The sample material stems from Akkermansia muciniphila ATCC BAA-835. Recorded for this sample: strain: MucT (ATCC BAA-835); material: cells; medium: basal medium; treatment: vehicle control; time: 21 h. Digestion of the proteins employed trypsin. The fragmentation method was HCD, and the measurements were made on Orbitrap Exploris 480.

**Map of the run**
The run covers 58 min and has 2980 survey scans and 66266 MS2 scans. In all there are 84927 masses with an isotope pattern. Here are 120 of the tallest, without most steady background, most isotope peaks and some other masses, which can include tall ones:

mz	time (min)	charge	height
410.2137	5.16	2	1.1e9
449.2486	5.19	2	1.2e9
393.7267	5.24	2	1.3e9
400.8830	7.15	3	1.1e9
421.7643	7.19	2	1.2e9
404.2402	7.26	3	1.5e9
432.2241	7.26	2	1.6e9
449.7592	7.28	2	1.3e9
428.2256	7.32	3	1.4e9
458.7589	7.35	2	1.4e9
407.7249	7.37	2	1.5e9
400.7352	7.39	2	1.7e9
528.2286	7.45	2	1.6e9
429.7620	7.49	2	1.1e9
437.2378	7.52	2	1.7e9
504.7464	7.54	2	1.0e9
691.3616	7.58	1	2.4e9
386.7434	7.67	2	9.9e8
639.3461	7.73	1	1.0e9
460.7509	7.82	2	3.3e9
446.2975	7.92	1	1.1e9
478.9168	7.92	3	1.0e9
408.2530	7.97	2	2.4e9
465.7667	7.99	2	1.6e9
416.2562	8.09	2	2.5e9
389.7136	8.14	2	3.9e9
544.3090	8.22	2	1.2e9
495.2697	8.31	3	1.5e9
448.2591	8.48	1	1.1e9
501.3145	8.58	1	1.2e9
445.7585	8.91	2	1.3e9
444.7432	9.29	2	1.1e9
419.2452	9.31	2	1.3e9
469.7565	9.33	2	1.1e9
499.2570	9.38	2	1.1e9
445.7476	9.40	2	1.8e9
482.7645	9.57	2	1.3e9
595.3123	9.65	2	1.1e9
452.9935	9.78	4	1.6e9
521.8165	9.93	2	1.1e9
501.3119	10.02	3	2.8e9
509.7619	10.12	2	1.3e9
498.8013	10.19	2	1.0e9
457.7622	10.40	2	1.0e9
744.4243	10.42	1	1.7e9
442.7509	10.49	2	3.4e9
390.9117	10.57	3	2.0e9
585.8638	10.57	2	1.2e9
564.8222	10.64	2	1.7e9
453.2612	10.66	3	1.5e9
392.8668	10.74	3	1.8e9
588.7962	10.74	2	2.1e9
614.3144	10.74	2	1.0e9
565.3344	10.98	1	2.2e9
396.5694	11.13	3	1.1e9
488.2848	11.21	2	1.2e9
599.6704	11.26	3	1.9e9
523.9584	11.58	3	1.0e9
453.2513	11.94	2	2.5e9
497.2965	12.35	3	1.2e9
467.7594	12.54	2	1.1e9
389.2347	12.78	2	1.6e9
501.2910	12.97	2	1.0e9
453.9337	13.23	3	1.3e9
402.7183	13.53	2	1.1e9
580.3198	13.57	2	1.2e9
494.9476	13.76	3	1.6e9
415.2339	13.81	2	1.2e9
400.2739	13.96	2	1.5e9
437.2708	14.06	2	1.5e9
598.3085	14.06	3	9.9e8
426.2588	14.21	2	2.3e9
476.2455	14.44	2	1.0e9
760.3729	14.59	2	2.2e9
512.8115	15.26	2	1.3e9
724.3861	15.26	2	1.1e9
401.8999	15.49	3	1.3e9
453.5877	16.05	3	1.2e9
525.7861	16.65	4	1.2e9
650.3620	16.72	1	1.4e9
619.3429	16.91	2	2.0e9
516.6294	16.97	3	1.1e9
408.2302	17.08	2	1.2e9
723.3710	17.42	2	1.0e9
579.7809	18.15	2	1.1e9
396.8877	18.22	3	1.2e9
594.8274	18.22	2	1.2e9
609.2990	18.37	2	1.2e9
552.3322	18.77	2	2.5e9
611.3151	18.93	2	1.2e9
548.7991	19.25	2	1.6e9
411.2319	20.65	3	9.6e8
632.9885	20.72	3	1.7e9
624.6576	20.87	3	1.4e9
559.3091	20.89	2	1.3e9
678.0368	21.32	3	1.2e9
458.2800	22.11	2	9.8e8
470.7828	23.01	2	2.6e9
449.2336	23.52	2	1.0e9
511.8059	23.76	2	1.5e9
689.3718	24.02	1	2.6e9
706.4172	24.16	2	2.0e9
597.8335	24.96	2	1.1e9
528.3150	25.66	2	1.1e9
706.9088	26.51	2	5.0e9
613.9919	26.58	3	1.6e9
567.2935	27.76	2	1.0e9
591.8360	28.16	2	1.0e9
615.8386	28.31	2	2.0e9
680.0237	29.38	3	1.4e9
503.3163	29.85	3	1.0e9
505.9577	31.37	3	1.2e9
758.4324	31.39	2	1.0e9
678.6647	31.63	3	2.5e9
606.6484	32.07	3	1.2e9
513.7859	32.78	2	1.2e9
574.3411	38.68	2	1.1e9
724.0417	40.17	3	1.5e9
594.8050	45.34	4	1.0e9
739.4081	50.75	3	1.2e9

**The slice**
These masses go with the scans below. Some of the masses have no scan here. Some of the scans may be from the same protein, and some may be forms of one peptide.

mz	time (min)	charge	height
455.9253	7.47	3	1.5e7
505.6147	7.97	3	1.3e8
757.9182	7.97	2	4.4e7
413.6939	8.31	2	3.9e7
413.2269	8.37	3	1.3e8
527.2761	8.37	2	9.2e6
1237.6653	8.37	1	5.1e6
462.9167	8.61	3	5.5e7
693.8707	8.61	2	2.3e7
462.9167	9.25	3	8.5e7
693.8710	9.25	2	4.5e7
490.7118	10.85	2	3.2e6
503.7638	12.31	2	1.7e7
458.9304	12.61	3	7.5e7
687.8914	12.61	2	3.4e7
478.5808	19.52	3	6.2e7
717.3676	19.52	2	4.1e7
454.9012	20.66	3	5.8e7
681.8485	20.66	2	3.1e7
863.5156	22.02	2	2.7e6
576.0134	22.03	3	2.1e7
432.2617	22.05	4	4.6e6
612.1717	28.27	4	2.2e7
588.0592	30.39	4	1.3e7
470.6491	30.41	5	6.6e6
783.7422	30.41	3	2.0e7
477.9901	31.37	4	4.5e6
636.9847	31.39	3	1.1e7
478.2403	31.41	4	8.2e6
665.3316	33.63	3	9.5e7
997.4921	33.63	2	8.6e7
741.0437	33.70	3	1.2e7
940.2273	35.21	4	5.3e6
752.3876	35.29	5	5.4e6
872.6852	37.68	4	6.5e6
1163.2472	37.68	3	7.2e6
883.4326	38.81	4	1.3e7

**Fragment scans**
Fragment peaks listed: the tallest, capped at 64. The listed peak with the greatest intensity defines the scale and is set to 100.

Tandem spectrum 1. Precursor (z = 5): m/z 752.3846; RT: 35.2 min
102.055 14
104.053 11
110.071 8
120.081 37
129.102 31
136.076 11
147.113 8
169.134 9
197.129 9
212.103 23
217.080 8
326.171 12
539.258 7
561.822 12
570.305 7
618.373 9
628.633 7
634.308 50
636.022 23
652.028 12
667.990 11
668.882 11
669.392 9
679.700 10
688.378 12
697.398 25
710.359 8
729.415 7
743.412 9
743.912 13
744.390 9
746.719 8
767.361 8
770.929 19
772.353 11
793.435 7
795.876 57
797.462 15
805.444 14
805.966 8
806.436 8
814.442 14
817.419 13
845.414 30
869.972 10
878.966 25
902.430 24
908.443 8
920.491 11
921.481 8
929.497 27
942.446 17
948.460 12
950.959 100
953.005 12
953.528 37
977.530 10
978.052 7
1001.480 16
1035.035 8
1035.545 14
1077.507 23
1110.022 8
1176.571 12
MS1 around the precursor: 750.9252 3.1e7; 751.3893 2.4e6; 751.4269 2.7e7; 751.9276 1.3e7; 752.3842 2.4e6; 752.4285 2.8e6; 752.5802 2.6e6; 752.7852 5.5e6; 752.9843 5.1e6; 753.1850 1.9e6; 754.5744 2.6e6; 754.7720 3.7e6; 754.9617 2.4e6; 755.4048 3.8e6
Labelled peaks: 147.113 -> y1+, 688.378 -> y6+, 817.419 -> y7+, 948.460 -> y8+, 1077.507 -> y9+, 539.258 -> y9++, 1176.571 -> y10+, 767.361 -> y13++, 795.876 -> y14++, 845.414 -> y15++, 902.430 -> y16++, 950.959 -> y17++, 634.308 -> y17+++, 1001.480 -> y18++, 667.990 -> y18+++, 797.462 -> b8+, 561.822 -> b11++, 618.373 -> b12++, 668.882 -> b13++, 697.398 -> b14++, 770.929 -> b15++, 814.442 -> b16++, 878.966 -> b17++, 929.497 -> b18++, 1035.035 -> b20++, 129.102 -> y1-H2O+, 942.446 -> y17-NH3++, 805.444 -> b16-H2O++, 869.972 -> b17-H2O++, 920.491 -> b18-H2O++, 169.134 -> internal-PV-CO, 197.129 -> internal-PV, 212.103 -> internal-PN, 217.080 -> internal-SE, 326.171 -> internal-PVE, 102.055 -> E immonium, 104.053 -> M immonium, 120.081 -> F immonium, 1035.545 -> b20++ M+1
Top hit: VKKVGPGMPVEITGFSETPNVGDELVEMENERAAK, 0.99
From: Translation initiation factor IF-2 (infB, B2UQQ3)

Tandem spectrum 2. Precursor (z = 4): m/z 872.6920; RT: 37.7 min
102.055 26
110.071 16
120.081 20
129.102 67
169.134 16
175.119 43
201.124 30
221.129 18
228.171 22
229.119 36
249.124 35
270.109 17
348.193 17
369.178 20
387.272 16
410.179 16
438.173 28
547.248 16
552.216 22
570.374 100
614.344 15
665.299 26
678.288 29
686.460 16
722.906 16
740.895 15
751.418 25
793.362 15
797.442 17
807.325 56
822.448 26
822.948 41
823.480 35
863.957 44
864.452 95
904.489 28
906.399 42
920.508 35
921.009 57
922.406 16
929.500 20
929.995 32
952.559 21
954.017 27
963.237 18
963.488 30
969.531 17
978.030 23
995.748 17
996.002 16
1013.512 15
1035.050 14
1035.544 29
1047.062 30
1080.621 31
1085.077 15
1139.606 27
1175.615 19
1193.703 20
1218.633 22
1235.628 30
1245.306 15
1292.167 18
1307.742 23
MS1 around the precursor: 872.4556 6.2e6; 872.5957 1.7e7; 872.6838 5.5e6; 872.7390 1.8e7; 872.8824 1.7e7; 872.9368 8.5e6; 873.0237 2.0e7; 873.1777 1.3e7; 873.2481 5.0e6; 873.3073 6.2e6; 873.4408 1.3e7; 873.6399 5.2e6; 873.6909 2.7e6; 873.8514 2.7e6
Labelled peaks: 175.119 -> y1+, 547.248 -> y4+, 678.288 -> y5+, 807.325 -> y6+, 906.399 -> y7+, 228.171 -> b2+, 929.500 -> b18++, 1035.050 -> b20++, 922.406 -> y16-NH3++, 102.055 -> E immonium, 120.081 -> F immonium, 929.995 -> b18++ M+1, 1035.544 -> b20++ M+1
Top hit: VKKVGPGMPVEITGFSETPNVGDELVEMENER, 0.90
From: Translation initiation factor IF-2 (infB, B2UQQ3)

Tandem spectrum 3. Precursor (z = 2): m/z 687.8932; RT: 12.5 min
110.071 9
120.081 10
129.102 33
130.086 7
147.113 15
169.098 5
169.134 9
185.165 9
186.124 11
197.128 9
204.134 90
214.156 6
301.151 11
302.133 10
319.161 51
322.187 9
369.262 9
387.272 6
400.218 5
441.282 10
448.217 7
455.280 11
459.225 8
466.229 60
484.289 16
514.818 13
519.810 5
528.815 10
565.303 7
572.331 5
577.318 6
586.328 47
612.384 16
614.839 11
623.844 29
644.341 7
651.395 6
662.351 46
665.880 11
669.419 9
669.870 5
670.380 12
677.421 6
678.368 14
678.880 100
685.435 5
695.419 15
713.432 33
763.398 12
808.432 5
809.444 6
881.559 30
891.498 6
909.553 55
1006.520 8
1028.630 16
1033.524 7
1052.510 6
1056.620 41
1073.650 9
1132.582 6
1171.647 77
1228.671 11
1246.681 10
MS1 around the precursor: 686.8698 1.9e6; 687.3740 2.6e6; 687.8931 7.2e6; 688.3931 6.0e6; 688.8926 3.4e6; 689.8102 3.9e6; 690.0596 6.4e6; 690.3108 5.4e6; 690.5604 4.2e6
Labelled peaks: 147.113 -> y1+, 204.134 -> y2+, 319.161 -> y3+, 466.229 -> y4+, 565.303 -> y5+, 662.351 -> y6+, 763.398 -> y7+, 891.498 -> y8+, 1006.520 -> y9+, 369.262 -> b3+, 484.289 -> b4+, 612.384 -> b5+, 713.432 -> b6+, 909.553 -> b8+, 455.280 -> b8++, 1056.620 -> b9+, 528.815 -> b9++, 1171.647 -> b10+, 586.328 -> b10++, 1228.671 -> b11+, 614.839 -> b11++, 129.102 -> y1-H2O+, 130.086 -> y1-NH3+, 186.124 -> y2-H2O+, 301.151 -> y3-H2O+, 302.133 -> y3-NH3+, 448.217 -> y4-H2O+, 644.341 -> y6-H2O+, 695.419 -> b6-H2O+, 519.810 -> b9-H2O++, 577.318 -> b10-H2O++, 185.165 -> a2+, 685.435 -> a6+, 881.559 -> a8+, 1028.630 -> a9+, 678.880 -> p-H2O++, 169.134 -> internal-PV-CO, 197.128 -> internal-PV, 459.225 -> internal-PVFD, 120.081 -> F immonium
Top hit: VIRDKTPVFDGK, 0.99
From: Translation initiation factor IF-2 (infB, B2UQQ3)

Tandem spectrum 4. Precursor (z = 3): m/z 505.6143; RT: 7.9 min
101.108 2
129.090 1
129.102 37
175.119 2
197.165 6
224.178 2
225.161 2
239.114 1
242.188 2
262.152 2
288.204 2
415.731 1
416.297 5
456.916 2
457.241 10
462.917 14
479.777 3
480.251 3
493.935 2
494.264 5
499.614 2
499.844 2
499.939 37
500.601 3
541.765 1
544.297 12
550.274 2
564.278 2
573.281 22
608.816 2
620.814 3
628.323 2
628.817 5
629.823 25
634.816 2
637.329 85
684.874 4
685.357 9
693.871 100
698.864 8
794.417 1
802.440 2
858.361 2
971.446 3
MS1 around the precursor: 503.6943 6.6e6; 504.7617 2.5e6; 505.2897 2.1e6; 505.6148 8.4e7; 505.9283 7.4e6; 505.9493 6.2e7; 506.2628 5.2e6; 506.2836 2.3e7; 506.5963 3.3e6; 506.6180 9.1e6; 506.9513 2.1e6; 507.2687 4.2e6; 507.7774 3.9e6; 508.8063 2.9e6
Labelled peaks: 416.297 -> y3+, 802.440 -> y6+, 479.777 -> y7++, 544.297 -> y8++, 608.816 -> y9++, 637.329 -> y10++, 693.871 -> y11++, 462.917 -> y11+++, 242.188 -> b2+, 550.274 -> b9++, 684.874 -> b11++, 129.102 -> y1-H2O+, 628.323 -> y10-H2O++, 628.817 -> y10-NH3++, 685.357 -> y11-NH3++, 224.178 -> b2-H2O+, 225.161 -> b2-NH3+, 541.765 -> b9-NH3++, 101.108 -> a1+, 499.614 -> p-H2O+++, 499.939 -> p-NH3+++
Top hit: KLGEERQEELRK, 0.99
From: Translation initiation factor IF-2 (infB, B2UQQ3)

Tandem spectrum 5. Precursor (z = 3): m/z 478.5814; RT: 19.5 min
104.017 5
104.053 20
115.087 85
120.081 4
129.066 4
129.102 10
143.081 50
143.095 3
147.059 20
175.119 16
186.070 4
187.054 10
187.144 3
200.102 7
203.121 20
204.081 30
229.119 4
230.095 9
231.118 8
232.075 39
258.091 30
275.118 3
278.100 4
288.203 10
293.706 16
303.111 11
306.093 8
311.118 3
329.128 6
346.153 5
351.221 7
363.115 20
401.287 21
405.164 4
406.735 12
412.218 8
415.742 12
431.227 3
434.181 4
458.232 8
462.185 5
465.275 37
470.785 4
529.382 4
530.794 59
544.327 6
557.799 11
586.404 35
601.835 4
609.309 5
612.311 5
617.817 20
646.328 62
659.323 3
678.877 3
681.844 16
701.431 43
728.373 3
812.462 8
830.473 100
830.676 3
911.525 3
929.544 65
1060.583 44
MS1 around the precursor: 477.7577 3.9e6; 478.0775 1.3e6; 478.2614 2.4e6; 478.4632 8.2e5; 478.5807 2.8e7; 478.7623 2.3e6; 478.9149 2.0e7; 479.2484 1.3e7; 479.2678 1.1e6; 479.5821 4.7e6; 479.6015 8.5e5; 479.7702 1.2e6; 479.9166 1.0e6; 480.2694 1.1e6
Labelled peaks: 175.119 -> y1+, 288.203 -> y2+, 401.287 -> y3+, 529.382 -> y4+, 586.404 -> y5+, 293.706 -> y5++, 701.431 -> y6+, 351.221 -> y6++, 830.473 -> y7+, 415.742 -> y7++, 929.544 -> y8+, 465.275 -> y8++, 1060.583 -> y9+, 530.794 -> y9++, 617.817 -> y10++, 412.218 -> y10+++, 646.328 -> y11++, 681.844 -> y12++, 143.081 -> b2+, 200.102 -> b3+, 812.462 -> y7-H2O+, 406.735 -> y7-H2O++, 911.525 -> y8-H2O+, 609.309 -> y10-NH3++, 115.087 -> a2+, 129.066 -> internal-AG, 203.121 -> internal-MV-CO, 204.081 -> internal-GC(+71.04)-CO, 229.119 -> internal-VE, 231.118 -> internal-MV, 232.075 -> internal-GC(+71.04), 278.100 -> internal-C(+71.04)M-CO, 303.111 -> internal-AGC(+71.04), 306.093 -> internal-C(+71.04)M, 363.115 -> internal-GC(+71.04)M, 405.164 -> internal-C(+71.04)MV, 462.185 -> internal-GC(+71.04)MV, 104.053 -> M immonium
Top hit: AAGC(+71.04)MVEDGKILR, 0.90
From: Translation initiation factor IF-2 (infB, B2UQQ3)

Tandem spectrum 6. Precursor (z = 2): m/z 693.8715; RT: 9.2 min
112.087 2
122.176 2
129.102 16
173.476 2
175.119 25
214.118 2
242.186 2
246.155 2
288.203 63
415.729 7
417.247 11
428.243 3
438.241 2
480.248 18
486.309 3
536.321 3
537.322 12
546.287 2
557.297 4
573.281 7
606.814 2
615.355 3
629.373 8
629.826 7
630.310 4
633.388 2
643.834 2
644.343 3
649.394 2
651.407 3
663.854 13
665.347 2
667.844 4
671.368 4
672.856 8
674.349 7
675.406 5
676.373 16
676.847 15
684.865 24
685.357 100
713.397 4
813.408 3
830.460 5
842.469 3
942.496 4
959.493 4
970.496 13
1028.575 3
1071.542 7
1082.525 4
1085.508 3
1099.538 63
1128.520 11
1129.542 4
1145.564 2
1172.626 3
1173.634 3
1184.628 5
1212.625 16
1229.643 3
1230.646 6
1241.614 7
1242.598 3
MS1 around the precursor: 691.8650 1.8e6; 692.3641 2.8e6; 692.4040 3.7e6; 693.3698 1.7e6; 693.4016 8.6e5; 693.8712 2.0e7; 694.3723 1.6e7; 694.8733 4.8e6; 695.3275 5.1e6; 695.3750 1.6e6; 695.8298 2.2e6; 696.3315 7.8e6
Relative to scan 4, this peptide measures about 128.09 Da lighter. Shared peaks include scan 4's b2+. Moved by the same mass, divided by the ion's charge: that scan's y3+ to 288.203 (y2+ here), y6+ to 674.349 (y5+ here), y7++ to 415.729 (y6++ here), y8++ to 480.248 (y7++ here), y10++ to 573.281 (y9++ here).
Labelled peaks: 175.119 -> y1+, 288.203 -> y2+, 417.247 -> y3+, 546.287 -> y4+, 674.349 -> y5+, 830.460 -> y6+, 415.729 -> y6++, 959.493 -> y7+, 480.248 -> y7++, 1145.564 -> y9+, 573.281 -> y9++, 629.826 -> y10++, 242.186 -> b2+, 557.297 -> b5+, 713.397 -> b6+, 970.496 -> b8+, 1099.538 -> b9+, 1212.625 -> b10+, 606.814 -> b10++, 1128.520 -> y9-NH3+, 1241.614 -> y10-NH3+, 1082.525 -> b9-NH3+, 942.496 -> a8+, 1071.542 -> a9+, 1184.628 -> a10+, 684.865 -> p-H2O++, 685.357 -> p-NH3++, 112.087 -> R-NH3 immonium
Top hit: KLGEERQEELR, 0.99
From: Translation initiation factor IF-2 (infB, B2UQQ3)

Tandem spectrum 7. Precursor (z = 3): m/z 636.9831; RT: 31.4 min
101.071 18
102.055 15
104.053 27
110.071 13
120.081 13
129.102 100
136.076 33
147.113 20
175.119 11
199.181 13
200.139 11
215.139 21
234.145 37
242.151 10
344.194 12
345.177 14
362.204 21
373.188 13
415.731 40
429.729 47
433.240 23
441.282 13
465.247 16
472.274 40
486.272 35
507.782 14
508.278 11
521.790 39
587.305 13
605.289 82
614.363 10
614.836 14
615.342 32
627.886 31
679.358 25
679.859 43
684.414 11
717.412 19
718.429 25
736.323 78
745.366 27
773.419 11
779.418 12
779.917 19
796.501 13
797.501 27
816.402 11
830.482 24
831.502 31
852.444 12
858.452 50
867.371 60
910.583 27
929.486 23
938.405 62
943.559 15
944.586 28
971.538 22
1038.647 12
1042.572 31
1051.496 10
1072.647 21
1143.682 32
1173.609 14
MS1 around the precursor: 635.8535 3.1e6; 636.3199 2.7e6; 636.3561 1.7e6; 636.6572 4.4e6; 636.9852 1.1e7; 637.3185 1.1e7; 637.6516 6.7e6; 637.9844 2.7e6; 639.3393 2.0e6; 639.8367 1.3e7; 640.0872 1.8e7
Labelled peaks: 147.113 -> y1+, 433.240 -> y4+, 605.289 -> y6+, 736.323 -> y7+, 867.371 -> y8+, 938.405 -> y9+, 1051.496 -> y10+, 200.139 -> b2+, 745.366 -> b6+, 373.188 -> b6++, 858.452 -> b7+, 429.729 -> b7++, 971.538 -> b8+, 486.272 -> b8++, 1042.572 -> b9+, 521.790 -> b9++, 1173.609 -> b10+, 587.305 -> b10++, 129.102 -> y1-H2O+, 101.071 -> Q immonium, 102.055 -> E immonium, 104.053 -> M immonium
Top hit: KARMEELLAMMGDGTQK, 0.99
From: Translation initiation factor IF-2 (infB, B2UQQ3)

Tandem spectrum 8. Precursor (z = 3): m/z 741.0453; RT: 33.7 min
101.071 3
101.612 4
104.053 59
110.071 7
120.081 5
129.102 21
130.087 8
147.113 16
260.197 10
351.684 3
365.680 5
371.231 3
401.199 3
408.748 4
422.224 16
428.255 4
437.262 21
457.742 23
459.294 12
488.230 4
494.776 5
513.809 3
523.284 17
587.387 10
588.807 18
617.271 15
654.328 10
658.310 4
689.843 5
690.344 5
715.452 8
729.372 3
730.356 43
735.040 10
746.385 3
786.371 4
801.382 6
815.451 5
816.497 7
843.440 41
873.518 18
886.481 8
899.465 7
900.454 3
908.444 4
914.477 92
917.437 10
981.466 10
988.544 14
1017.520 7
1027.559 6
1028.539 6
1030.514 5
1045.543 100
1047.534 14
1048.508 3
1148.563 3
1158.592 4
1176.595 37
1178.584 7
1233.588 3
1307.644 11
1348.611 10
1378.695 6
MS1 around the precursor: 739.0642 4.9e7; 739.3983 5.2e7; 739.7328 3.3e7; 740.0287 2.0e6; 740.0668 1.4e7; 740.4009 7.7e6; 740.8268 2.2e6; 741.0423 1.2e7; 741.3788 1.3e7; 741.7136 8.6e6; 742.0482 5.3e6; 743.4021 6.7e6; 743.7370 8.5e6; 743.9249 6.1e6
Labelled peaks: 147.113 -> y1+, 260.197 -> y2+, 459.294 -> y4+, 587.387 -> y5+, 715.452 -> y6+, 816.497 -> y7+, 408.748 -> y7++, 873.518 -> y8+, 437.262 -> y8++, 988.544 -> y9+, 494.776 -> y9++, 523.284 -> y10++, 1176.595 -> y11+, 588.807 -> y11++, 1307.644 -> y12+, 654.328 -> y12++, 1378.695 -> y13+, 689.843 -> y13++, 746.385 -> y14++, 488.230 -> b4+, 617.271 -> b5+, 730.356 -> b6+, 365.680 -> b6++, 843.440 -> b7+, 422.224 -> b7++, 914.477 -> b8+, 457.742 -> b8++, 1233.588 -> b11+, 1348.611 -> b12+, 917.437 -> b17++, 981.466 -> b18++, 129.102 -> y1-H2O+, 130.087 -> y1-NH3+, 371.231 -> y3-NH3+, 428.255 -> y8-H2O++, 1027.559 -> y10-H2O+, 1028.539 -> y10-NH3+, 1158.592 -> y11-H2O+, 815.451 -> a7+, 886.481 -> a8+, 735.040 -> p-H2O+++, 101.071 -> Q immonium, 104.053 -> M immonium, 690.344 -> y13++ M+1
Top hit: ARMEELLAMMGDGTQKAQLK, 0.99
From: Translation initiation factor IF-2 (infB, B2UQQ3)

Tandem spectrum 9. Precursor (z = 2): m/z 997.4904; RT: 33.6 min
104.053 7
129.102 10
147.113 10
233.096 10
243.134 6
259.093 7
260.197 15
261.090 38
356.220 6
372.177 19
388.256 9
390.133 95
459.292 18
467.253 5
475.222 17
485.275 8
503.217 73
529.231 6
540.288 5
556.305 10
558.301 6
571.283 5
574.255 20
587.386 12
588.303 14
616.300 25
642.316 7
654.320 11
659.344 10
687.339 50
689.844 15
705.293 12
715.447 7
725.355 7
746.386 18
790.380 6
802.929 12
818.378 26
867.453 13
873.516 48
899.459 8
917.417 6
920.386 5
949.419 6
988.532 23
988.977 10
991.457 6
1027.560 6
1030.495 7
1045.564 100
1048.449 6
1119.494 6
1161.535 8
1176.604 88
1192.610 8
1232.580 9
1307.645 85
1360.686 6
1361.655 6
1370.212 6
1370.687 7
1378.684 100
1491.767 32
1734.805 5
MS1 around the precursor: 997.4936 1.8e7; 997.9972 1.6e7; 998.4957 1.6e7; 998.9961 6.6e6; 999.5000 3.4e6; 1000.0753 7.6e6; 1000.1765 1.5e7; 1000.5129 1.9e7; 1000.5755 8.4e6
Compared with scan 8, the neutral mass is about 227.15 Da lighter. Recurring here: scan 8's y6+, y8+, y11+, y12+, y12++, y13+, y13++ and y14++. Moved by the same mass: that scan's b5+ to 390.133 (b3+ here), b6+ to 503.217 (b4+ here), b7+ to 616.300 (b5+ here), b8+ to 687.339 (b6+ here).
Labelled peaks: 147.113 -> y1+, 260.197 -> y2+, 388.256 -> y3+, 459.292 -> y4+, 587.386 -> y5+, 715.447 -> y6+, 873.516 -> y8+, 1045.564 -> y10+, 1176.604 -> y11+, 1307.645 -> y12+, 654.320 -> y12++, 1378.684 -> y13+, 689.844 -> y13++, 1491.767 -> y14+, 746.386 -> y14++, 802.929 -> y15++, 867.453 -> y16++, 261.090 -> b2+, 390.133 -> b3+, 503.217 -> b4+, 616.300 -> b5+, 687.339 -> b6+, 818.378 -> b7+, 949.419 -> b8+, 129.102 -> y1-H2O+, 1027.560 -> y10-H2O+, 1361.655 -> y13-NH3+, 233.096 -> a2+, 475.222 -> a4+, 588.303 -> a5+, 659.344 -> a6+, 790.380 -> a7+, 988.977 -> p-NH3++, 243.134 -> internal-EL, 259.093 -> internal-EE, 356.220 -> internal-ELL, 372.177 -> internal-EEL, 104.053 -> M immonium
Top hit: MEELLAMMGDGTQKAQLK, 0.99
From: Translation initiation factor IF-2 (infB, B2UQQ3)

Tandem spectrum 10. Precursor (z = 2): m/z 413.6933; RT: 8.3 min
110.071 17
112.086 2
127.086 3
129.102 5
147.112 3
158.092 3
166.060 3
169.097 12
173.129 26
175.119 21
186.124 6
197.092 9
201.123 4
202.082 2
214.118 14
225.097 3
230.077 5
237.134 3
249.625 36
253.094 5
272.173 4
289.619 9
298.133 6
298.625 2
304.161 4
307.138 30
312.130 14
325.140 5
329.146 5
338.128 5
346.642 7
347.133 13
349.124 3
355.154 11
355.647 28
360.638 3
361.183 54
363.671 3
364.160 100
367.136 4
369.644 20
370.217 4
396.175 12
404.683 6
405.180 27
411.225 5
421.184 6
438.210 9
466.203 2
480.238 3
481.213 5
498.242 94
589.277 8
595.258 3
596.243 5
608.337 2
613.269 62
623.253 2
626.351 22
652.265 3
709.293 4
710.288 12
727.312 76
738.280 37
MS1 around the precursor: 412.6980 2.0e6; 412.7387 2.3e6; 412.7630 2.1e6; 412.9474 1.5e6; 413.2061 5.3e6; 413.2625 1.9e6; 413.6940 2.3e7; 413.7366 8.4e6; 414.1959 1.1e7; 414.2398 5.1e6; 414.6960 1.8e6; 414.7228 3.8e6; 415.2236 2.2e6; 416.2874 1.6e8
Labelled peaks: 175.119 -> y1+, 304.161 -> y2+, 361.183 -> y3+, 498.242 -> y4+, 249.625 -> y4++, 613.269 -> y5+, 307.138 -> y5++, 727.312 -> y6+, 364.160 -> y6++, 214.118 -> b2+, 329.146 -> b3+, 466.203 -> b4+, 652.265 -> b6+, 158.092 -> y1-NH3+, 481.213 -> y4-NH3+, 595.258 -> y5-H2O+, 596.243 -> y5-NH3+, 298.133 -> y5-H2O++, 298.625 -> y5-NH3++, 710.288 -> y6-NH3+, 355.154 -> y6-H2O++, 355.647 -> y6-NH3++, 197.092 -> b2-NH3+, 186.124 -> a2+, 438.210 -> a4+, 405.180 -> p-NH3++, 202.082 -> internal-ND-CO, 225.097 -> internal-DH-CO, 230.077 -> internal-ND, 253.094 -> internal-DH, 367.136 -> internal-NDH, 110.071 -> H immonium, 112.086 -> R-NH3 immonium
Top hit: VNDHGER, 0.99
From: Translation initiation factor IF-2 (infB, B2UQQ3)

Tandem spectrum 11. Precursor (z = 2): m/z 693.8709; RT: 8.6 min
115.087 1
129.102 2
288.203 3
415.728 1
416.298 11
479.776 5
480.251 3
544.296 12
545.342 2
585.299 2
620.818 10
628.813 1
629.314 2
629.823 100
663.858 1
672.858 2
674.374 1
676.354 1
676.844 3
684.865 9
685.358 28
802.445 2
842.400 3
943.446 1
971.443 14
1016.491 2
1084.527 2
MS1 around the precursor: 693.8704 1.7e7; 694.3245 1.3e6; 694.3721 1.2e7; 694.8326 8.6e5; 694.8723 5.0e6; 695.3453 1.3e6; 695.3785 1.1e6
Against scan 4, the neutral mass is about 128.09 Da lighter. Recurring here: that scan's y3+, y6+, y7++ and y8++. Moved by the same mass, divided by the ion's charge: that scan's b11++ to 620.818 (b10++ here).
Labelled peaks: 416.298 -> y3+, 545.342 -> y4+, 802.445 -> y6+, 479.776 -> y7++, 544.296 -> y8++, 585.299 -> b5+, 842.400 -> b7+, 971.443 -> b8+, 1084.527 -> b9+, 620.818 -> b10++, 129.102 -> y1-H2O+, 628.813 -> y10-NH3++, 943.446 -> a8+, 684.865 -> p-H2O++, 685.358 -> p-NH3++, 629.314 -> y10-NH3++ M+1
Top hit: LGEERQEELRK, 0.99
From: Translation initiation factor IF-2 (infB, B2UQQ3)

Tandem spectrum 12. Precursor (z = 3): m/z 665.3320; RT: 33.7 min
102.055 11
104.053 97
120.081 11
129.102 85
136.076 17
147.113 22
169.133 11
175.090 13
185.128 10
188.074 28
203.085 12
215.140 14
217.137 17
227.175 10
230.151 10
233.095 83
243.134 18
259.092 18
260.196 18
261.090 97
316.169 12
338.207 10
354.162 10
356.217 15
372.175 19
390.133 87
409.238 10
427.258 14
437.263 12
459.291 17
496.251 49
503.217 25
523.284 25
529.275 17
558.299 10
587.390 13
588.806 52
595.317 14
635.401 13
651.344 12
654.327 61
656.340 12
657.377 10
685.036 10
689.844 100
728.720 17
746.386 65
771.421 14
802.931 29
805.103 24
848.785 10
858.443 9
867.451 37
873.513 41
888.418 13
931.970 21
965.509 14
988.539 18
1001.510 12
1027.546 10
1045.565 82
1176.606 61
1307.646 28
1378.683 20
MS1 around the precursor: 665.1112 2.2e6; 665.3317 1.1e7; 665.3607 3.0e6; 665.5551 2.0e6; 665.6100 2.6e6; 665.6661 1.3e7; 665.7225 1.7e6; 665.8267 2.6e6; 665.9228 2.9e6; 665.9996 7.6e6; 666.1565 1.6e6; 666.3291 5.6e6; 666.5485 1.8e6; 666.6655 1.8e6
Same neutral mass as scan 9, at another charge and at about the same time. The peaks in common include that scan's y11+, y12+, y12++, y13+, y13++, y14++, y15++ and y16++.
Labelled peaks: 147.113 -> y1+, 260.196 -> y2+, 459.291 -> y4+, 230.151 -> y4++, 587.390 -> y5+, 873.513 -> y8+, 437.263 -> y8++, 988.539 -> y9+, 1045.565 -> y10+, 523.284 -> y10++, 1176.606 -> y11+, 588.806 -> y11++, 1307.646 -> y12+, 654.327 -> y12++, 1378.683 -> y13+, 689.844 -> y13++, 746.386 -> y14++, 802.931 -> y15++, 867.451 -> y16++, 931.970 -> y17++, 261.090 -> b2+, 390.133 -> b3+, 503.217 -> b4+, 129.102 -> y1-H2O+, 1027.546 -> y10-H2O+, 858.443 -> y16-H2O++, 233.095 -> a2+, 175.090 -> internal-AM-CO, 185.128 -> internal-LA, 203.085 -> internal-AM, 215.140 -> internal-EL-CO, 227.175 -> internal-LL, 243.134 -> internal-EL, 259.092 -> internal-EE, 316.169 -> internal-LAM, 338.207 -> internal-ELL-H2O, 356.217 -> internal-ELL, 372.175 -> internal-EEL, 427.258 -> internal-ELLA, 102.055 -> E immonium, 104.053 -> M immonium
Top hit: MEELLAMMGDGTQKAQLK, 0.99
From: Translation initiation factor IF-2 (infB, B2UQQ3)

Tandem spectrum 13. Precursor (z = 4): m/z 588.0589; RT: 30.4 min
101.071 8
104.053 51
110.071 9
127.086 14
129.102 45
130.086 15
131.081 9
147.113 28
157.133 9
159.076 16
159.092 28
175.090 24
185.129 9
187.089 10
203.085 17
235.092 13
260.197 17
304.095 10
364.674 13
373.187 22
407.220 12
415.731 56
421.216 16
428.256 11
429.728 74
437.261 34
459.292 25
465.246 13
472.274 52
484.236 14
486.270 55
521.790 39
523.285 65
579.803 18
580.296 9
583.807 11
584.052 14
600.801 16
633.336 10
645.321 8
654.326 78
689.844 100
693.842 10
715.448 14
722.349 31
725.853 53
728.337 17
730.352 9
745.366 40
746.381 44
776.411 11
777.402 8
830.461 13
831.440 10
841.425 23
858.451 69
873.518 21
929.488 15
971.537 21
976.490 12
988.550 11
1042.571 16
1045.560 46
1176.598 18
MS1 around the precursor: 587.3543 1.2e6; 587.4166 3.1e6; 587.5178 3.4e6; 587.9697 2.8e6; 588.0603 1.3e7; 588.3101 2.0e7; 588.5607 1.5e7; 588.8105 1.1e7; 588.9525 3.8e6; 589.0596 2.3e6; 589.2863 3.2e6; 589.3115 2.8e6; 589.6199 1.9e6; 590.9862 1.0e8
Compared with scan 8, the neutral mass is about 128.09 Da heavier. Shared peaks include that scan's y8+, y8++, y9+, y10++, y11+, y12++, y13++ and y14++. Moved by the same mass, divided by the ion's charge: that scan's b5+ to 745.366 (b6+ here), b6+ to 858.451 (b7+ here), b6++ to 429.728 (b7++ here), b7+ to 971.537 (b8+ here), b7++ to 486.270 (b8++ here).
Labelled peaks: 147.113 -> y1+, 260.197 -> y2+, 459.292 -> y4+, 715.448 -> y6+, 873.518 -> y8+, 437.261 -> y8++, 988.550 -> y9+, 1045.560 -> y10+, 523.285 -> y10++, 1176.598 -> y11+, 654.326 -> y12++, 689.844 -> y13++, 746.381 -> y14++, 745.366 -> b6+, 373.187 -> b6++, 858.451 -> b7+, 429.728 -> b7++, 971.537 -> b8+, 486.270 -> b8++, 1042.571 -> b9+, 521.790 -> b9++, 129.102 -> y1-H2O+, 130.086 -> y1-NH3+, 428.256 -> y8-H2O++, 579.803 -> y11-H2O++, 580.296 -> y11-NH3++, 645.321 -> y12-H2O++, 728.337 -> b6-NH3+, 364.674 -> b6-NH3++, 841.425 -> b7-NH3+, 421.216 -> b7-NH3++, 830.461 -> a7+, 131.081 -> internal-GT-CO, 157.133 -> internal-LA-CO, 159.076 -> internal-GT, 175.090 -> internal-AM-CO, 185.129 -> internal-LA, 203.085 -> internal-AM, 304.095 -> internal-MGD, 101.071 -> Q immonium, 104.053 -> M immonium
Top hit: KARMEELLAMMGDGTQKAQLK, 0.99
From: Translation initiation factor IF-2 (infB, B2UQQ3)

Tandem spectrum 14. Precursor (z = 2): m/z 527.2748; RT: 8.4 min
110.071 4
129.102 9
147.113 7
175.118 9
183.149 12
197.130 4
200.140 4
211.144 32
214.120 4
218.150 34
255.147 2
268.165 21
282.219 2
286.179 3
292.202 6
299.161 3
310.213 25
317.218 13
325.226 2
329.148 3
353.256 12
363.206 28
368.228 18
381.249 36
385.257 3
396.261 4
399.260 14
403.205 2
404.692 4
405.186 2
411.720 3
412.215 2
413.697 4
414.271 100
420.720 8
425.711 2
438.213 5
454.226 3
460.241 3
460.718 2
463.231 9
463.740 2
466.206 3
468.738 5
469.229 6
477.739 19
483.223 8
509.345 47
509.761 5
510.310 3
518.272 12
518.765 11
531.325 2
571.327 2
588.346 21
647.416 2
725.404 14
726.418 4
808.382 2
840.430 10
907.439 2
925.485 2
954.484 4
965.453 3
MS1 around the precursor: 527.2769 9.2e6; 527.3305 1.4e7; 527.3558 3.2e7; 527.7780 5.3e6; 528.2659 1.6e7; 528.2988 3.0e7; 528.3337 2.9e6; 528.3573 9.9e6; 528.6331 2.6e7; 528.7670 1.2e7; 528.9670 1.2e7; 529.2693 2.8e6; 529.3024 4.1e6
Against scan 10, this peptide measures about 227.16 Da heavier. Recurring here: that scan's b2+, b3+ and b4+. Moved by the same mass, divided by the ion's charge: scan 10's y2+ to 531.325 (y4+ here), y3+ to 588.346 (y5+ here), y4+ to 725.404 (y6+ here), y4++ to 363.206 (y6++ here), y5+ to 840.430 (y7+ here).
Labelled peaks: 147.113 -> y1+, 531.325 -> y4+, 588.346 -> y5+, 725.404 -> y6+, 363.206 -> y6++, 840.430 -> y7+, 420.720 -> y7++, 954.484 -> y8+, 477.739 -> y8++, 214.120 -> b2+, 329.148 -> b3+, 466.206 -> b4+, 808.382 -> b7+, 404.692 -> b7++, 907.439 -> b8+, 454.226 -> b8++, 129.102 -> y1-H2O+, 385.257 -> y3-NH3+, 571.327 -> y5-NH3+, 411.720 -> y7-H2O++, 412.215 -> y7-NH3++, 468.738 -> y8-H2O++, 469.229 -> y8-NH3++, 438.213 -> a4+, 518.272 -> p-H2O++, 518.765 -> p-NH3++, 110.071 -> H immonium
Top hit: VNDHGERVK, 0.99
From: Translation initiation factor IF-2 (infB, B2UQQ3)

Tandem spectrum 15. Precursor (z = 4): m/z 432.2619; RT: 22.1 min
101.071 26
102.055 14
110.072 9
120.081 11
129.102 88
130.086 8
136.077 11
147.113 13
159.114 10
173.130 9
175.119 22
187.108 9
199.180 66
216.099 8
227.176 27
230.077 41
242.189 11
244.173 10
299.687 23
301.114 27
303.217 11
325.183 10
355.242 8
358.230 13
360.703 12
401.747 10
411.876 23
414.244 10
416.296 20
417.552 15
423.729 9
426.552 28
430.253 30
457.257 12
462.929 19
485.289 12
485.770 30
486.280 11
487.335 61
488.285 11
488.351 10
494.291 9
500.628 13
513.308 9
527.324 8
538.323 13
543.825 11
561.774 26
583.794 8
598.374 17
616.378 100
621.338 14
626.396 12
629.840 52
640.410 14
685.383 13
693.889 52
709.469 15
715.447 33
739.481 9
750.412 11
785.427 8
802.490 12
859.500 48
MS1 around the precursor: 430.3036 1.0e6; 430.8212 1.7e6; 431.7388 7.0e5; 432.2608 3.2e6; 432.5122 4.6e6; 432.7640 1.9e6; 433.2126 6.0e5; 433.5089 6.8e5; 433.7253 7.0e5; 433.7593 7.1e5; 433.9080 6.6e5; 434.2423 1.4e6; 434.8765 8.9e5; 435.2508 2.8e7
Labelled peaks: 147.113 -> y1+, 303.217 -> y2+, 416.296 -> y3+, 487.335 -> y4+, 244.173 -> y4++, 616.378 -> y5+, 715.447 -> y6+, 358.230 -> y6++, 802.490 -> y7+, 401.747 -> y7++, 859.500 -> y8+, 430.253 -> y8++, 494.291 -> y9++, 543.825 -> y10++, 629.840 -> y12++, 693.889 -> y13++, 462.929 -> y13+++, 500.628 -> y14+++, 538.323 -> y15+++, 227.176 -> b2+, 640.410 -> b6+, 739.481 -> b7+, 527.324 -> b15+++, 129.102 -> y1-H2O+, 130.086 -> y1-NH3+, 598.374 -> y5-H2O+, 299.687 -> y5-H2O++, 485.289 -> y9-H2O++, 485.770 -> y9-NH3++, 621.338 -> y12-NH3++, 685.383 -> y13-NH3++, 199.180 -> a2+, 159.114 -> internal-SV-CO, 187.108 -> internal-SV, 242.189 -> internal-LK, 101.071 -> Q immonium, 102.055 -> E immonium
Top hit: ILLKGDVQGSVEAIRK, 0.99
From: Translation initiation factor IF-2 (infB, B2UQQ3)

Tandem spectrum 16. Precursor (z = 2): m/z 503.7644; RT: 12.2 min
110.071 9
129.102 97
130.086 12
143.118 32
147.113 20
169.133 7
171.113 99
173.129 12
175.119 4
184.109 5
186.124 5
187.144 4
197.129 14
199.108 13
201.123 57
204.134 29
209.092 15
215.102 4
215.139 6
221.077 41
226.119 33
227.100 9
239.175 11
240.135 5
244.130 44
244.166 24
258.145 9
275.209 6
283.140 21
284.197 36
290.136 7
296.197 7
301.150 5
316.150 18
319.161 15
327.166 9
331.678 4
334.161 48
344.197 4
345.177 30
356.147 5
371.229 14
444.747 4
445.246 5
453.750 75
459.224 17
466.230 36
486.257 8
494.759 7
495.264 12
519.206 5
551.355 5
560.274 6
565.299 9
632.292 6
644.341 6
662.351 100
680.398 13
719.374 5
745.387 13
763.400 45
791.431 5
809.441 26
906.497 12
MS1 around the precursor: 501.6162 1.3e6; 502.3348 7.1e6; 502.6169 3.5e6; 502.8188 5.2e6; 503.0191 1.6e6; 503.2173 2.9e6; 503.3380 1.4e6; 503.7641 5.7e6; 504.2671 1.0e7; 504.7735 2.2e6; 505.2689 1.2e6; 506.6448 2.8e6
Compared with scan 3, the neutral mass is about 368.26 Da lighter. Recurring here: that scan's y1+, y2+, y3+, y4+, y5+, y6+ and y7+. Shifted by that mass: scan 3's b5+ to 244.130 (b2+ here), b6+ to 345.177 (b3+ here).
Labelled peaks: 147.113 -> y1+, 204.134 -> y2+, 319.161 -> y3+, 466.230 -> y4+, 565.299 -> y5+, 662.351 -> y6+, 331.678 -> y6++, 763.400 -> y7+, 244.130 -> b2+, 345.177 -> b3+, 129.102 -> y1-H2O+, 130.086 -> y1-NH3+, 186.124 -> y2-H2O+, 301.150 -> y3-H2O+, 644.341 -> y6-H2O+, 745.387 -> y7-H2O+, 226.119 -> b2-H2O+, 227.100 -> b2-NH3+, 327.166 -> b3-H2O+, 494.759 -> p-H2O++, 344.197 -> internal-PVF, 445.246 -> internal-TPVF, 459.224 -> internal-PVFD
Top hit: DKTPVFDGK, 0.99
From: Translation initiation factor IF-2 (infB, B2UQQ3)

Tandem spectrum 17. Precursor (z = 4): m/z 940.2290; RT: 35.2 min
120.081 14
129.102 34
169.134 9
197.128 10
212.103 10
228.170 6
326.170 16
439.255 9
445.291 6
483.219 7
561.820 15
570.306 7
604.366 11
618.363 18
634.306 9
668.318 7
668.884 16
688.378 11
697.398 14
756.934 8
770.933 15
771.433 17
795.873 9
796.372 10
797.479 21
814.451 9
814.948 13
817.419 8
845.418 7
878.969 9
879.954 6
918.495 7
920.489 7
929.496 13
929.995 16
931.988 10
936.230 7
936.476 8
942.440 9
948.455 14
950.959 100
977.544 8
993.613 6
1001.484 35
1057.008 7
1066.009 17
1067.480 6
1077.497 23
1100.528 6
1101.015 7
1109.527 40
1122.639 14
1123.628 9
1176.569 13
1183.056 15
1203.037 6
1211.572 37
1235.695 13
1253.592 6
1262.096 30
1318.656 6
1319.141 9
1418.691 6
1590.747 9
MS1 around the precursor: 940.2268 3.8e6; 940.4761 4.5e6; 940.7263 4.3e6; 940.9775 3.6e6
Same neutral mass as scan 1, at another charge and at about the same time. The peaks in common include that scan's y8+, y9+, y10+, y14++, y15++, y17++, y17+++ and y18++.
Labelled peaks: 445.291 -> y4+, 688.378 -> y6+, 817.419 -> y7+, 948.455 -> y8+, 1077.497 -> y9+, 1176.569 -> y10+, 1418.691 -> y12+, 1590.747 -> y14+, 795.873 -> y14++, 845.418 -> y15++, 950.959 -> y17++, 634.306 -> y17+++, 1001.484 -> y18++, 1066.009 -> y19++, 1109.527 -> y20++, 1183.056 -> y21++, 1211.572 -> y22++, 1262.096 -> y23++, 228.170 -> b2+, 797.479 -> b8+, 1122.639 -> b11+, 561.820 -> b11++, 1235.695 -> b12+, 618.363 -> b12++, 668.884 -> b13++, 697.398 -> b14++, 770.933 -> b15++, 814.451 -> b16++, 878.969 -> b17++, 929.496 -> b18++, 129.102 -> y1-H2O+, 942.440 -> y17-NH3++, 1057.008 -> y19-H2O++, 1100.528 -> y20-H2O++, 1101.015 -> y20-NH3++, 1203.037 -> y22-NH3++, 1253.592 -> y23-NH3++, 439.255 -> b9-NH3++, 920.489 -> b18-H2O++, 169.134 -> internal-PV-CO, 197.128 -> internal-PV, 212.103 -> internal-PN, 326.170 -> internal-PVE, 483.219 -> internal-PNVGD, 120.081 -> F immonium, 771.433 -> b15++ M+1, 796.372 -> y14++ M+1, 814.948 -> b16++ M+1, 929.995 -> b18++ M+1
Top hit: VKKVGPGMPVEITGFSETPNVGDELVEMENERAAK, 0.99
From: Translation initiation factor IF-2 (infB, B2UQQ3)

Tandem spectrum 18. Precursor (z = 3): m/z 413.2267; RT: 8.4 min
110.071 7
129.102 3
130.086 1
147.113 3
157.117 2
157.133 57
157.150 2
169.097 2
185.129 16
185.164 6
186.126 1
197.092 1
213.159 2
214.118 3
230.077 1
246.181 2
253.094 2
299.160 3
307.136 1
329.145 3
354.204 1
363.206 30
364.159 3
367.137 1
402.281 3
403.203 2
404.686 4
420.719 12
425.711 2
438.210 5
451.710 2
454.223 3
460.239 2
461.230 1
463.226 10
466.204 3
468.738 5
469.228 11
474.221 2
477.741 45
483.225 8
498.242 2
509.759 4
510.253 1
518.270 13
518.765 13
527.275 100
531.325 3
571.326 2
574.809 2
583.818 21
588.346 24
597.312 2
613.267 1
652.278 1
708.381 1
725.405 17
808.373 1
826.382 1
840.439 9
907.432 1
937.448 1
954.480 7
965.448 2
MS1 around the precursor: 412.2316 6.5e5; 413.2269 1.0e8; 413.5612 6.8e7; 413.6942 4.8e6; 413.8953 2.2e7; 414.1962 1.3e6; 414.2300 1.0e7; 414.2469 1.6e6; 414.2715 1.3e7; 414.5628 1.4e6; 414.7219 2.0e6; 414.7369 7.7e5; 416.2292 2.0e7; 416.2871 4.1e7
Against scan 14, this peptide measures about 184.12 Da heavier. The two peak together, so the shorter may have broken off the longer in the ion source. Shared peaks include that scan's y4+, y5+, y6+, y6++, y7+, y7++, y8+ and y8++.
Labelled peaks: 147.113 -> y1+, 246.181 -> y2+, 402.281 -> y3+, 531.325 -> y4+, 588.346 -> y5+, 725.405 -> y6+, 363.206 -> y6++, 840.439 -> y7+, 420.719 -> y7++, 954.480 -> y8+, 477.741 -> y8++, 527.275 -> y9++, 583.818 -> y10++, 185.129 -> b2+, 129.102 -> y1-H2O+, 130.086 -> y1-NH3+, 708.381 -> y6-NH3+, 354.204 -> y6-H2O++, 937.448 -> y8-NH3+, 468.738 -> y8-H2O++, 469.228 -> y8-NH3++, 518.270 -> y9-H2O++, 518.765 -> y9-NH3++, 574.809 -> y10-H2O++, 157.133 -> a2+, 185.164 -> internal-LV-CO, 213.159 -> internal-LV, 214.118 -> internal-VN, 230.077 -> internal-ND, 253.094 -> internal-DH, 329.145 -> internal-VND, 367.137 -> internal-NDH, 466.204 -> internal-VNDH, 110.071 -> H immonium
Top hit: ALVNDHGERVK, 0.99
From: Translation initiation factor IF-2 (infB, B2UQQ3)

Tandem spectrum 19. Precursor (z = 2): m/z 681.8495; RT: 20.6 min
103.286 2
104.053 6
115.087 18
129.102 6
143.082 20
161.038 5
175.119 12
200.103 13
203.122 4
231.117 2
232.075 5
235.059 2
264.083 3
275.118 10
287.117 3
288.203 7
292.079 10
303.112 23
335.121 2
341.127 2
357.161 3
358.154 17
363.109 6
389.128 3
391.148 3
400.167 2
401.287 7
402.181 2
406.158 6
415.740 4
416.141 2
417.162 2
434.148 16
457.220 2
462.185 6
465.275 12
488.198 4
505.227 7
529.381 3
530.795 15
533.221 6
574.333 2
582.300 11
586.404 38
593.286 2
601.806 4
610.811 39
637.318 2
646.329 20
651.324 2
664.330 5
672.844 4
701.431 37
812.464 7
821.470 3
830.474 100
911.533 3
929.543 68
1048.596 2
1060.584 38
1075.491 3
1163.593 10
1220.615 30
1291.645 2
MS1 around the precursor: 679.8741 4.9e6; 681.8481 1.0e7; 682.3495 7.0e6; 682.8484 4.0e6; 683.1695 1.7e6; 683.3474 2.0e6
Relative to scan 5, this peptide measures about 71.04 Da lighter. Shared peaks include scan 5's y5+, y6+, y7+, y7++, y8+, y8++, y9+ and y9++. Moved by the same mass, divided by the ion's charge: that scan's y10++ to 582.300, y11++ to 610.811, y12++ to 646.329.
Labelled peaks: 175.119 -> y1+, 288.203 -> y2+, 401.287 -> y3+, 529.381 -> y4+, 586.404 -> y5+, 701.431 -> y6+, 830.474 -> y7+, 415.740 -> y7++, 929.543 -> y8+, 465.275 -> y8++, 1060.584 -> y9+, 530.795 -> y9++, 1163.593 -> y10+, 582.300 -> y10++, 1220.615 -> y11+, 610.811 -> y11++, 1291.645 -> y12+, 646.329 -> y12++, 143.082 -> b2+, 200.103 -> b3+, 303.112 -> b4+, 533.221 -> b6+, 1075.491 -> b11+, 812.464 -> y7-H2O+, 911.533 -> y8-H2O+, 601.806 -> y11-H2O++, 637.318 -> y12-H2O++, 416.141 -> b5-H2O+, 115.087 -> a2+, 275.118 -> a4+, 505.227 -> a6+, 672.844 -> p-H2O++, 161.038 -> internal-GC, 203.122 -> internal-MV-CO, 231.117 -> internal-MV, 232.075 -> internal-AGC, 235.059 -> internal-CM, 292.079 -> internal-GCM, 391.148 -> internal-GCMV, 104.053 -> M immonium
Top hit: AAGCMVEDGKILR, 0.99
From: Translation initiation factor IF-2 (infB, B2UQQ3)

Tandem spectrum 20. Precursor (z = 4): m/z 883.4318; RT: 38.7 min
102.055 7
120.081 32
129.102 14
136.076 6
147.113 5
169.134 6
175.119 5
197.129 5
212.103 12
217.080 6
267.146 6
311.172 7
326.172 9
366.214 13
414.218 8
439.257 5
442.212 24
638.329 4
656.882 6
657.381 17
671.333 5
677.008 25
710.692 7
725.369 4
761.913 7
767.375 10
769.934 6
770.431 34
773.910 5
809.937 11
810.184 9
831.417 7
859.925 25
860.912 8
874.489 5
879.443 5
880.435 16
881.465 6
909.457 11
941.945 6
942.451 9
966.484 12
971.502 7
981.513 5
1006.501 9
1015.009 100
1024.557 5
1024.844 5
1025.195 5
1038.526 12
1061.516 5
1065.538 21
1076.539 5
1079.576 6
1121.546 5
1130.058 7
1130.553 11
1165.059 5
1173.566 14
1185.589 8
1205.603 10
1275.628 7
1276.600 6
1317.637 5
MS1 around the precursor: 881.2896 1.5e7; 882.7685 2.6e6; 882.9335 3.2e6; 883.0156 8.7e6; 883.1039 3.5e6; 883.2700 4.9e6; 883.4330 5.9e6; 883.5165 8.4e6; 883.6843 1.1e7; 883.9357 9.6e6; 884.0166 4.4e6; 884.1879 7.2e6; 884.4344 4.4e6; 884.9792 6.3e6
Labelled peaks: 147.113 -> y1+, 1076.539 -> y9+, 1205.603 -> y10+, 773.910 -> y13++, 831.417 -> y14++, 859.925 -> y15++, 909.457 -> y16++, 966.484 -> y17++, 1015.009 -> y18++, 677.008 -> y18+++, 1065.538 -> y19++, 710.692 -> y19+++, 1130.058 -> y20++, 1173.566 -> y21++, 1275.628 -> y23++, 311.172 -> b4+, 442.212 -> b5+, 638.329 -> b7+, 767.375 -> b8+, 981.513 -> b10+, 1038.526 -> b11+, 1185.589 -> b12+, 1006.501 -> y18-NH3++, 1121.546 -> y20-NH3++, 1165.059 -> y21-NH3++, 1317.637 -> y24-NH3++, 129.102 -> a2+, 414.218 -> a5+, 169.134 -> internal-PV-CO, 197.129 -> internal-PV, 212.103 -> internal-PN, 217.080 -> internal-SE, 326.172 -> internal-PVE, 439.257 -> internal-PVEI, 102.055 -> E immonium, 120.081 -> F immonium, 1130.553 -> y20++ M+1
Top hit: VGPGMPVEITGFSETPNVGDELVEMENERAAKK, 0.99
From: Translation initiation factor IF-2 (infB, B2UQQ3)

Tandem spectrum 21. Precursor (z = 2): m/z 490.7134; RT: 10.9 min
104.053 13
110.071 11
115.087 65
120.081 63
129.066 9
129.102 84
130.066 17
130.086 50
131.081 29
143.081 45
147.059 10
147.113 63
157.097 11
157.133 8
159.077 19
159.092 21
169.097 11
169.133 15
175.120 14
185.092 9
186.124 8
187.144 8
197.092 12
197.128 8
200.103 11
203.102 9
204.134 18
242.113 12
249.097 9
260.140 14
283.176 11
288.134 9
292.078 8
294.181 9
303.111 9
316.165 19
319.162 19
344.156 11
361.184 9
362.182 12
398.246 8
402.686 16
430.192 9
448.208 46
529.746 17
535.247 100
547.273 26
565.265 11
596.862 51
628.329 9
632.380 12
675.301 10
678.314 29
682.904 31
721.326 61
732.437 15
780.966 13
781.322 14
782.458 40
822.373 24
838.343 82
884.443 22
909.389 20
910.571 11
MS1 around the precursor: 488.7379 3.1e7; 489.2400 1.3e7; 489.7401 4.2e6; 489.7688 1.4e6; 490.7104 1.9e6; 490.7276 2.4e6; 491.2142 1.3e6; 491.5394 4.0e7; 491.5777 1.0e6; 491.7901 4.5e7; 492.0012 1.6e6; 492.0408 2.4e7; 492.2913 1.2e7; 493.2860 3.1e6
Compared with scan 19, this peptide measures about 382.27 Da lighter. Shared peaks include that scan's b2+, b3+ and b4+. Shifted by that mass: that scan's y4+ to 147.113 (y1+ here), y5+ to 204.134 (y2+ here), y6+ to 319.162 (y3+ here), y7+ to 448.208 (y4+ here), y8+ to 547.273 (y5+ here).
Labelled peaks: 147.113 -> y1+, 204.134 -> y2+, 319.162 -> y3+, 448.208 -> y4+, 547.273 -> y5+, 678.314 -> y6+, 781.322 -> y7+, 838.343 -> y8+, 143.081 -> b2+, 200.103 -> b3+, 303.111 -> b4+, 129.102 -> y1-H2O+, 130.086 -> y1-NH3+, 186.124 -> y2-H2O+, 430.192 -> y4-H2O+, 115.087 -> a2+, 292.078 -> internal-GCM, 104.053 -> M immonium
Top hit: AAGCMVEDGK, 0.99
From: Translation initiation factor IF-2 (infB, B2UQQ3)

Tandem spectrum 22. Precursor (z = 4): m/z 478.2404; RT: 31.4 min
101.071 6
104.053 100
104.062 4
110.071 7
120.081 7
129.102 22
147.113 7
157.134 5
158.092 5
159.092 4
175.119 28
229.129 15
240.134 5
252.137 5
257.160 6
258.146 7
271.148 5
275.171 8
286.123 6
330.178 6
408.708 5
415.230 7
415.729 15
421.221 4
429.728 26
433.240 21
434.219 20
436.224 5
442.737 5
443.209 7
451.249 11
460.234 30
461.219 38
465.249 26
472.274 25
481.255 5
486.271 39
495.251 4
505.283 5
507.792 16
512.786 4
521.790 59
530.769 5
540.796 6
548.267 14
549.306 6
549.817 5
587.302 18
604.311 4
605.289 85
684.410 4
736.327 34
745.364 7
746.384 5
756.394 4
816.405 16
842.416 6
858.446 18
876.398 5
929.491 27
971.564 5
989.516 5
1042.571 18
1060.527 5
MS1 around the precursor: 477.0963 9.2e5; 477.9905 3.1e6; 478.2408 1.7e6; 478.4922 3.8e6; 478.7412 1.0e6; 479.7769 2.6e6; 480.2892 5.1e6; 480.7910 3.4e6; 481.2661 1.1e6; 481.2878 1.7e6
Labelled peaks: 147.113 -> y1+, 275.171 -> y2+, 433.240 -> y4+, 548.267 -> y5+, 605.289 -> y6+, 736.327 -> y7+, 745.364 -> b6+, 858.446 -> b7+, 429.728 -> b7++, 486.271 -> b8++, 1042.571 -> b9+, 521.790 -> b9++, 129.102 -> y1-H2O+, 257.160 -> y2-H2O+, 258.146 -> y2-NH3+, 415.230 -> y4-H2O+, 512.786 -> b9-H2O++, 101.071 -> Q immonium, 104.053 -> M immonium
Top hit: KARMEELLAMMGDGTQK isolated at M+1, 0.99
From: Translation initiation factor IF-2 (infB, B2UQQ3)

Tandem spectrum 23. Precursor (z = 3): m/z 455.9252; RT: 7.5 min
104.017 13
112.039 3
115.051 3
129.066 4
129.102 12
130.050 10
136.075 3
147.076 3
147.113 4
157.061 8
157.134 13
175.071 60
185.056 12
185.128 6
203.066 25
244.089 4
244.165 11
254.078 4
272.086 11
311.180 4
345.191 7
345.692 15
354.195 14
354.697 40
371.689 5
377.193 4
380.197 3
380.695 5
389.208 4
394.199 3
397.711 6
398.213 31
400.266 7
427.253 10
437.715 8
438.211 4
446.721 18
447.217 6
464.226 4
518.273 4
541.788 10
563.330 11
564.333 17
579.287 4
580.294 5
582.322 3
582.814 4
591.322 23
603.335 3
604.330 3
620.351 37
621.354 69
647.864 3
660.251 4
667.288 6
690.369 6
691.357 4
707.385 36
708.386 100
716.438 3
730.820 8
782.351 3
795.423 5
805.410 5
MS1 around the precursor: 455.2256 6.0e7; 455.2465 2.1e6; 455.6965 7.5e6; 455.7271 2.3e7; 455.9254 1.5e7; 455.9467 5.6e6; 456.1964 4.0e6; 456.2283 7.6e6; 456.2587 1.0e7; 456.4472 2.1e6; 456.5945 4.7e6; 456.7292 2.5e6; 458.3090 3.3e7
Against scan 18, the neutral mass is about 128.10 Da heavier. The peaks in common include scan 18's b2+ and y1+. Shifted by that mass, divided by the ion's charge: that scan's y5+ to 716.438 (y6+ here), y6++ to 427.253 (y7++ here), y8++ to 541.788 (y9++ here), y9++ to 591.322 (y10++ here), y10++ to 647.864 (y11++ here).
Labelled peaks: 147.113 -> y1+, 716.438 -> y6+, 427.253 -> y7++, 541.788 -> y9++, 591.322 -> y10++, 647.864 -> y11++, 185.128 -> b2+, 129.102 -> y1-H2O+, 582.322 -> y10-H2O++, 582.814 -> y10-NH3++, 157.134 -> a2+
Top hit: ALVNDHGERVKK, 0.90
From: Translation initiation factor IF-2 (infB, B2UQQ3)

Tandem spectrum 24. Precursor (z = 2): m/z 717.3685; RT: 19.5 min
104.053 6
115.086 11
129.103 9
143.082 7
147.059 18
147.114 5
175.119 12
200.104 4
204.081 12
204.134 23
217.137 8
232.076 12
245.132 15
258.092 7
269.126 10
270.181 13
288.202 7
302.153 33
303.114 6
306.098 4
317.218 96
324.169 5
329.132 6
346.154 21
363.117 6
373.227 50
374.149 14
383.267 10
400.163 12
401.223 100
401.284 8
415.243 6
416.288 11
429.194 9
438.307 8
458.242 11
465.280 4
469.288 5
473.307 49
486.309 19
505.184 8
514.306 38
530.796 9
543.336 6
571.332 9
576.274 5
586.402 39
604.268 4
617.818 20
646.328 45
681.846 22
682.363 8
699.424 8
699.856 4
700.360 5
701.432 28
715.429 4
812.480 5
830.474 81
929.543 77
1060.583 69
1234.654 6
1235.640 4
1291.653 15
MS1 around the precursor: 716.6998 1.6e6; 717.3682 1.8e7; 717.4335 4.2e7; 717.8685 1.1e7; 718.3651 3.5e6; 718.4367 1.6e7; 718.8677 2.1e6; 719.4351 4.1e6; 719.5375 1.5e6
Same neutral mass as scan 5, in a different charge state and at about the same time. Shared peaks include that scan's y7+, y8+, y8++, y9+, y9++, y10++, y11++ and y12++.
Labelled peaks: 175.119 -> y1+, 288.202 -> y2+, 401.284 -> y3+, 586.402 -> y5+, 701.432 -> y6+, 830.474 -> y7+, 929.543 -> y8+, 465.280 -> y8++, 1060.583 -> y9+, 530.796 -> y9++, 617.818 -> y10++, 1291.653 -> y11+, 646.328 -> y11++, 681.846 -> y12++, 143.082 -> b2+, 200.104 -> b3+, 374.149 -> b4+, 505.184 -> b5+, 604.268 -> b6+, 115.086 -> a2+, 346.154 -> a4+, 204.081 -> internal-GC(+71.04)-CO, 232.076 -> internal-GC(+71.04), 303.114 -> internal-AGC(+71.04), 363.117 -> internal-GC(+71.04)M, 104.053 -> M immonium
Top hit: AAGC(+71.04)MVEDGKILR, 0.90
From: Translation initiation factor IF-2 (infB, B2UQQ3)

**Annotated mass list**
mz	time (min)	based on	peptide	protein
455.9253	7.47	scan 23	ALVNDHGERVKK	infB
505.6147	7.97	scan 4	KLGEERQEELRK	infB
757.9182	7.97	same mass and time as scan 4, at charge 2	KLGEERQEELRK	infB
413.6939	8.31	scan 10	VNDHGER	infB
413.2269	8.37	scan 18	ALVNDHGERVK	infB
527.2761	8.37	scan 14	VNDHGERVK	infB
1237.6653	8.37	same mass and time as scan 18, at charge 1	ALVNDHGERVK	infB
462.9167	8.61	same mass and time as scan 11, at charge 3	LGEERQEELRK	infB
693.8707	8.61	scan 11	LGEERQEELRK	infB
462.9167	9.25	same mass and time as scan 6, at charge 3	KLGEERQEELR	infB
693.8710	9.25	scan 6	KLGEERQEELR	infB
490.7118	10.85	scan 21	AAGCMVEDGK	infB
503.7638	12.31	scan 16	DKTPVFDGK	infB
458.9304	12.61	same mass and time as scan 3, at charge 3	VIRDKTPVFDGK	infB
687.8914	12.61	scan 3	VIRDKTPVFDGK	infB
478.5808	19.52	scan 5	AAGC(+71.04)MVEDGKILR	infB
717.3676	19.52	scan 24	AAGC(+71.04)MVEDGKILR	infB
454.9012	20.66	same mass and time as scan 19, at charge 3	AAGCMVEDGKILR	infB
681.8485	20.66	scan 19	AAGCMVEDGKILR	infB
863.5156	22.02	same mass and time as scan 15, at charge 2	ILLKGDVQGSVEAIRK	infB
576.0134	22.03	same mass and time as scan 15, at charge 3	ILLKGDVQGSVEAIRK	infB
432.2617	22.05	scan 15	ILLKGDVQGSVEAIRK	infB
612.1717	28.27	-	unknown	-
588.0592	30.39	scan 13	KARMEELLAMMGDGTQKAQLK	infB
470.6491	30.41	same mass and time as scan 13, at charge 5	KARMEELLAMMGDGTQKAQLK	infB
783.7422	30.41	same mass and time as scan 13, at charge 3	KARMEELLAMMGDGTQKAQLK	infB
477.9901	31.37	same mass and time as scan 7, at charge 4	KARMEELLAMMGDGTQK	infB
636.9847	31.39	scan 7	KARMEELLAMMGDGTQK	infB
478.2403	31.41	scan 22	KARMEELLAMMGDGTQK isolated at M+1	infB
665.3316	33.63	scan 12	MEELLAMMGDGTQKAQLK	infB
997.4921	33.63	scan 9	MEELLAMMGDGTQKAQLK	infB
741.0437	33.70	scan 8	ARMEELLAMMGDGTQKAQLK	infB
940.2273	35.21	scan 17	VKKVGPGMPVEITGFSETPNVGDELVEMENERAAK	infB
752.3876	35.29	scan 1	VKKVGPGMPVEITGFSETPNVGDELVEMENERAAK	infB
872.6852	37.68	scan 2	VKKVGPGMPVEITGFSETPNVGDELVEMENER	infB
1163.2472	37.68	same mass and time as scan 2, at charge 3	VKKVGPGMPVEITGFSETPNVGDELVEMENER	infB
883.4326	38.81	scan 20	VGPGMPVEITGFSETPNVGDELVEMENERAAKK	infB

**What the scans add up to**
- Scans 1, 2, 3, 4, 5, 6, 7, 8, 9, 10, 11, 12, 13, 14, 15, 16, 17, 18, 19, 20, 21, 22, 23 and 24: 19 peptides of Translation initiation factor IF-2 (infB, B2UQQ3). These scans cover residues 402-457, 465-501, 606-618 and 624-635 of its 683 residues.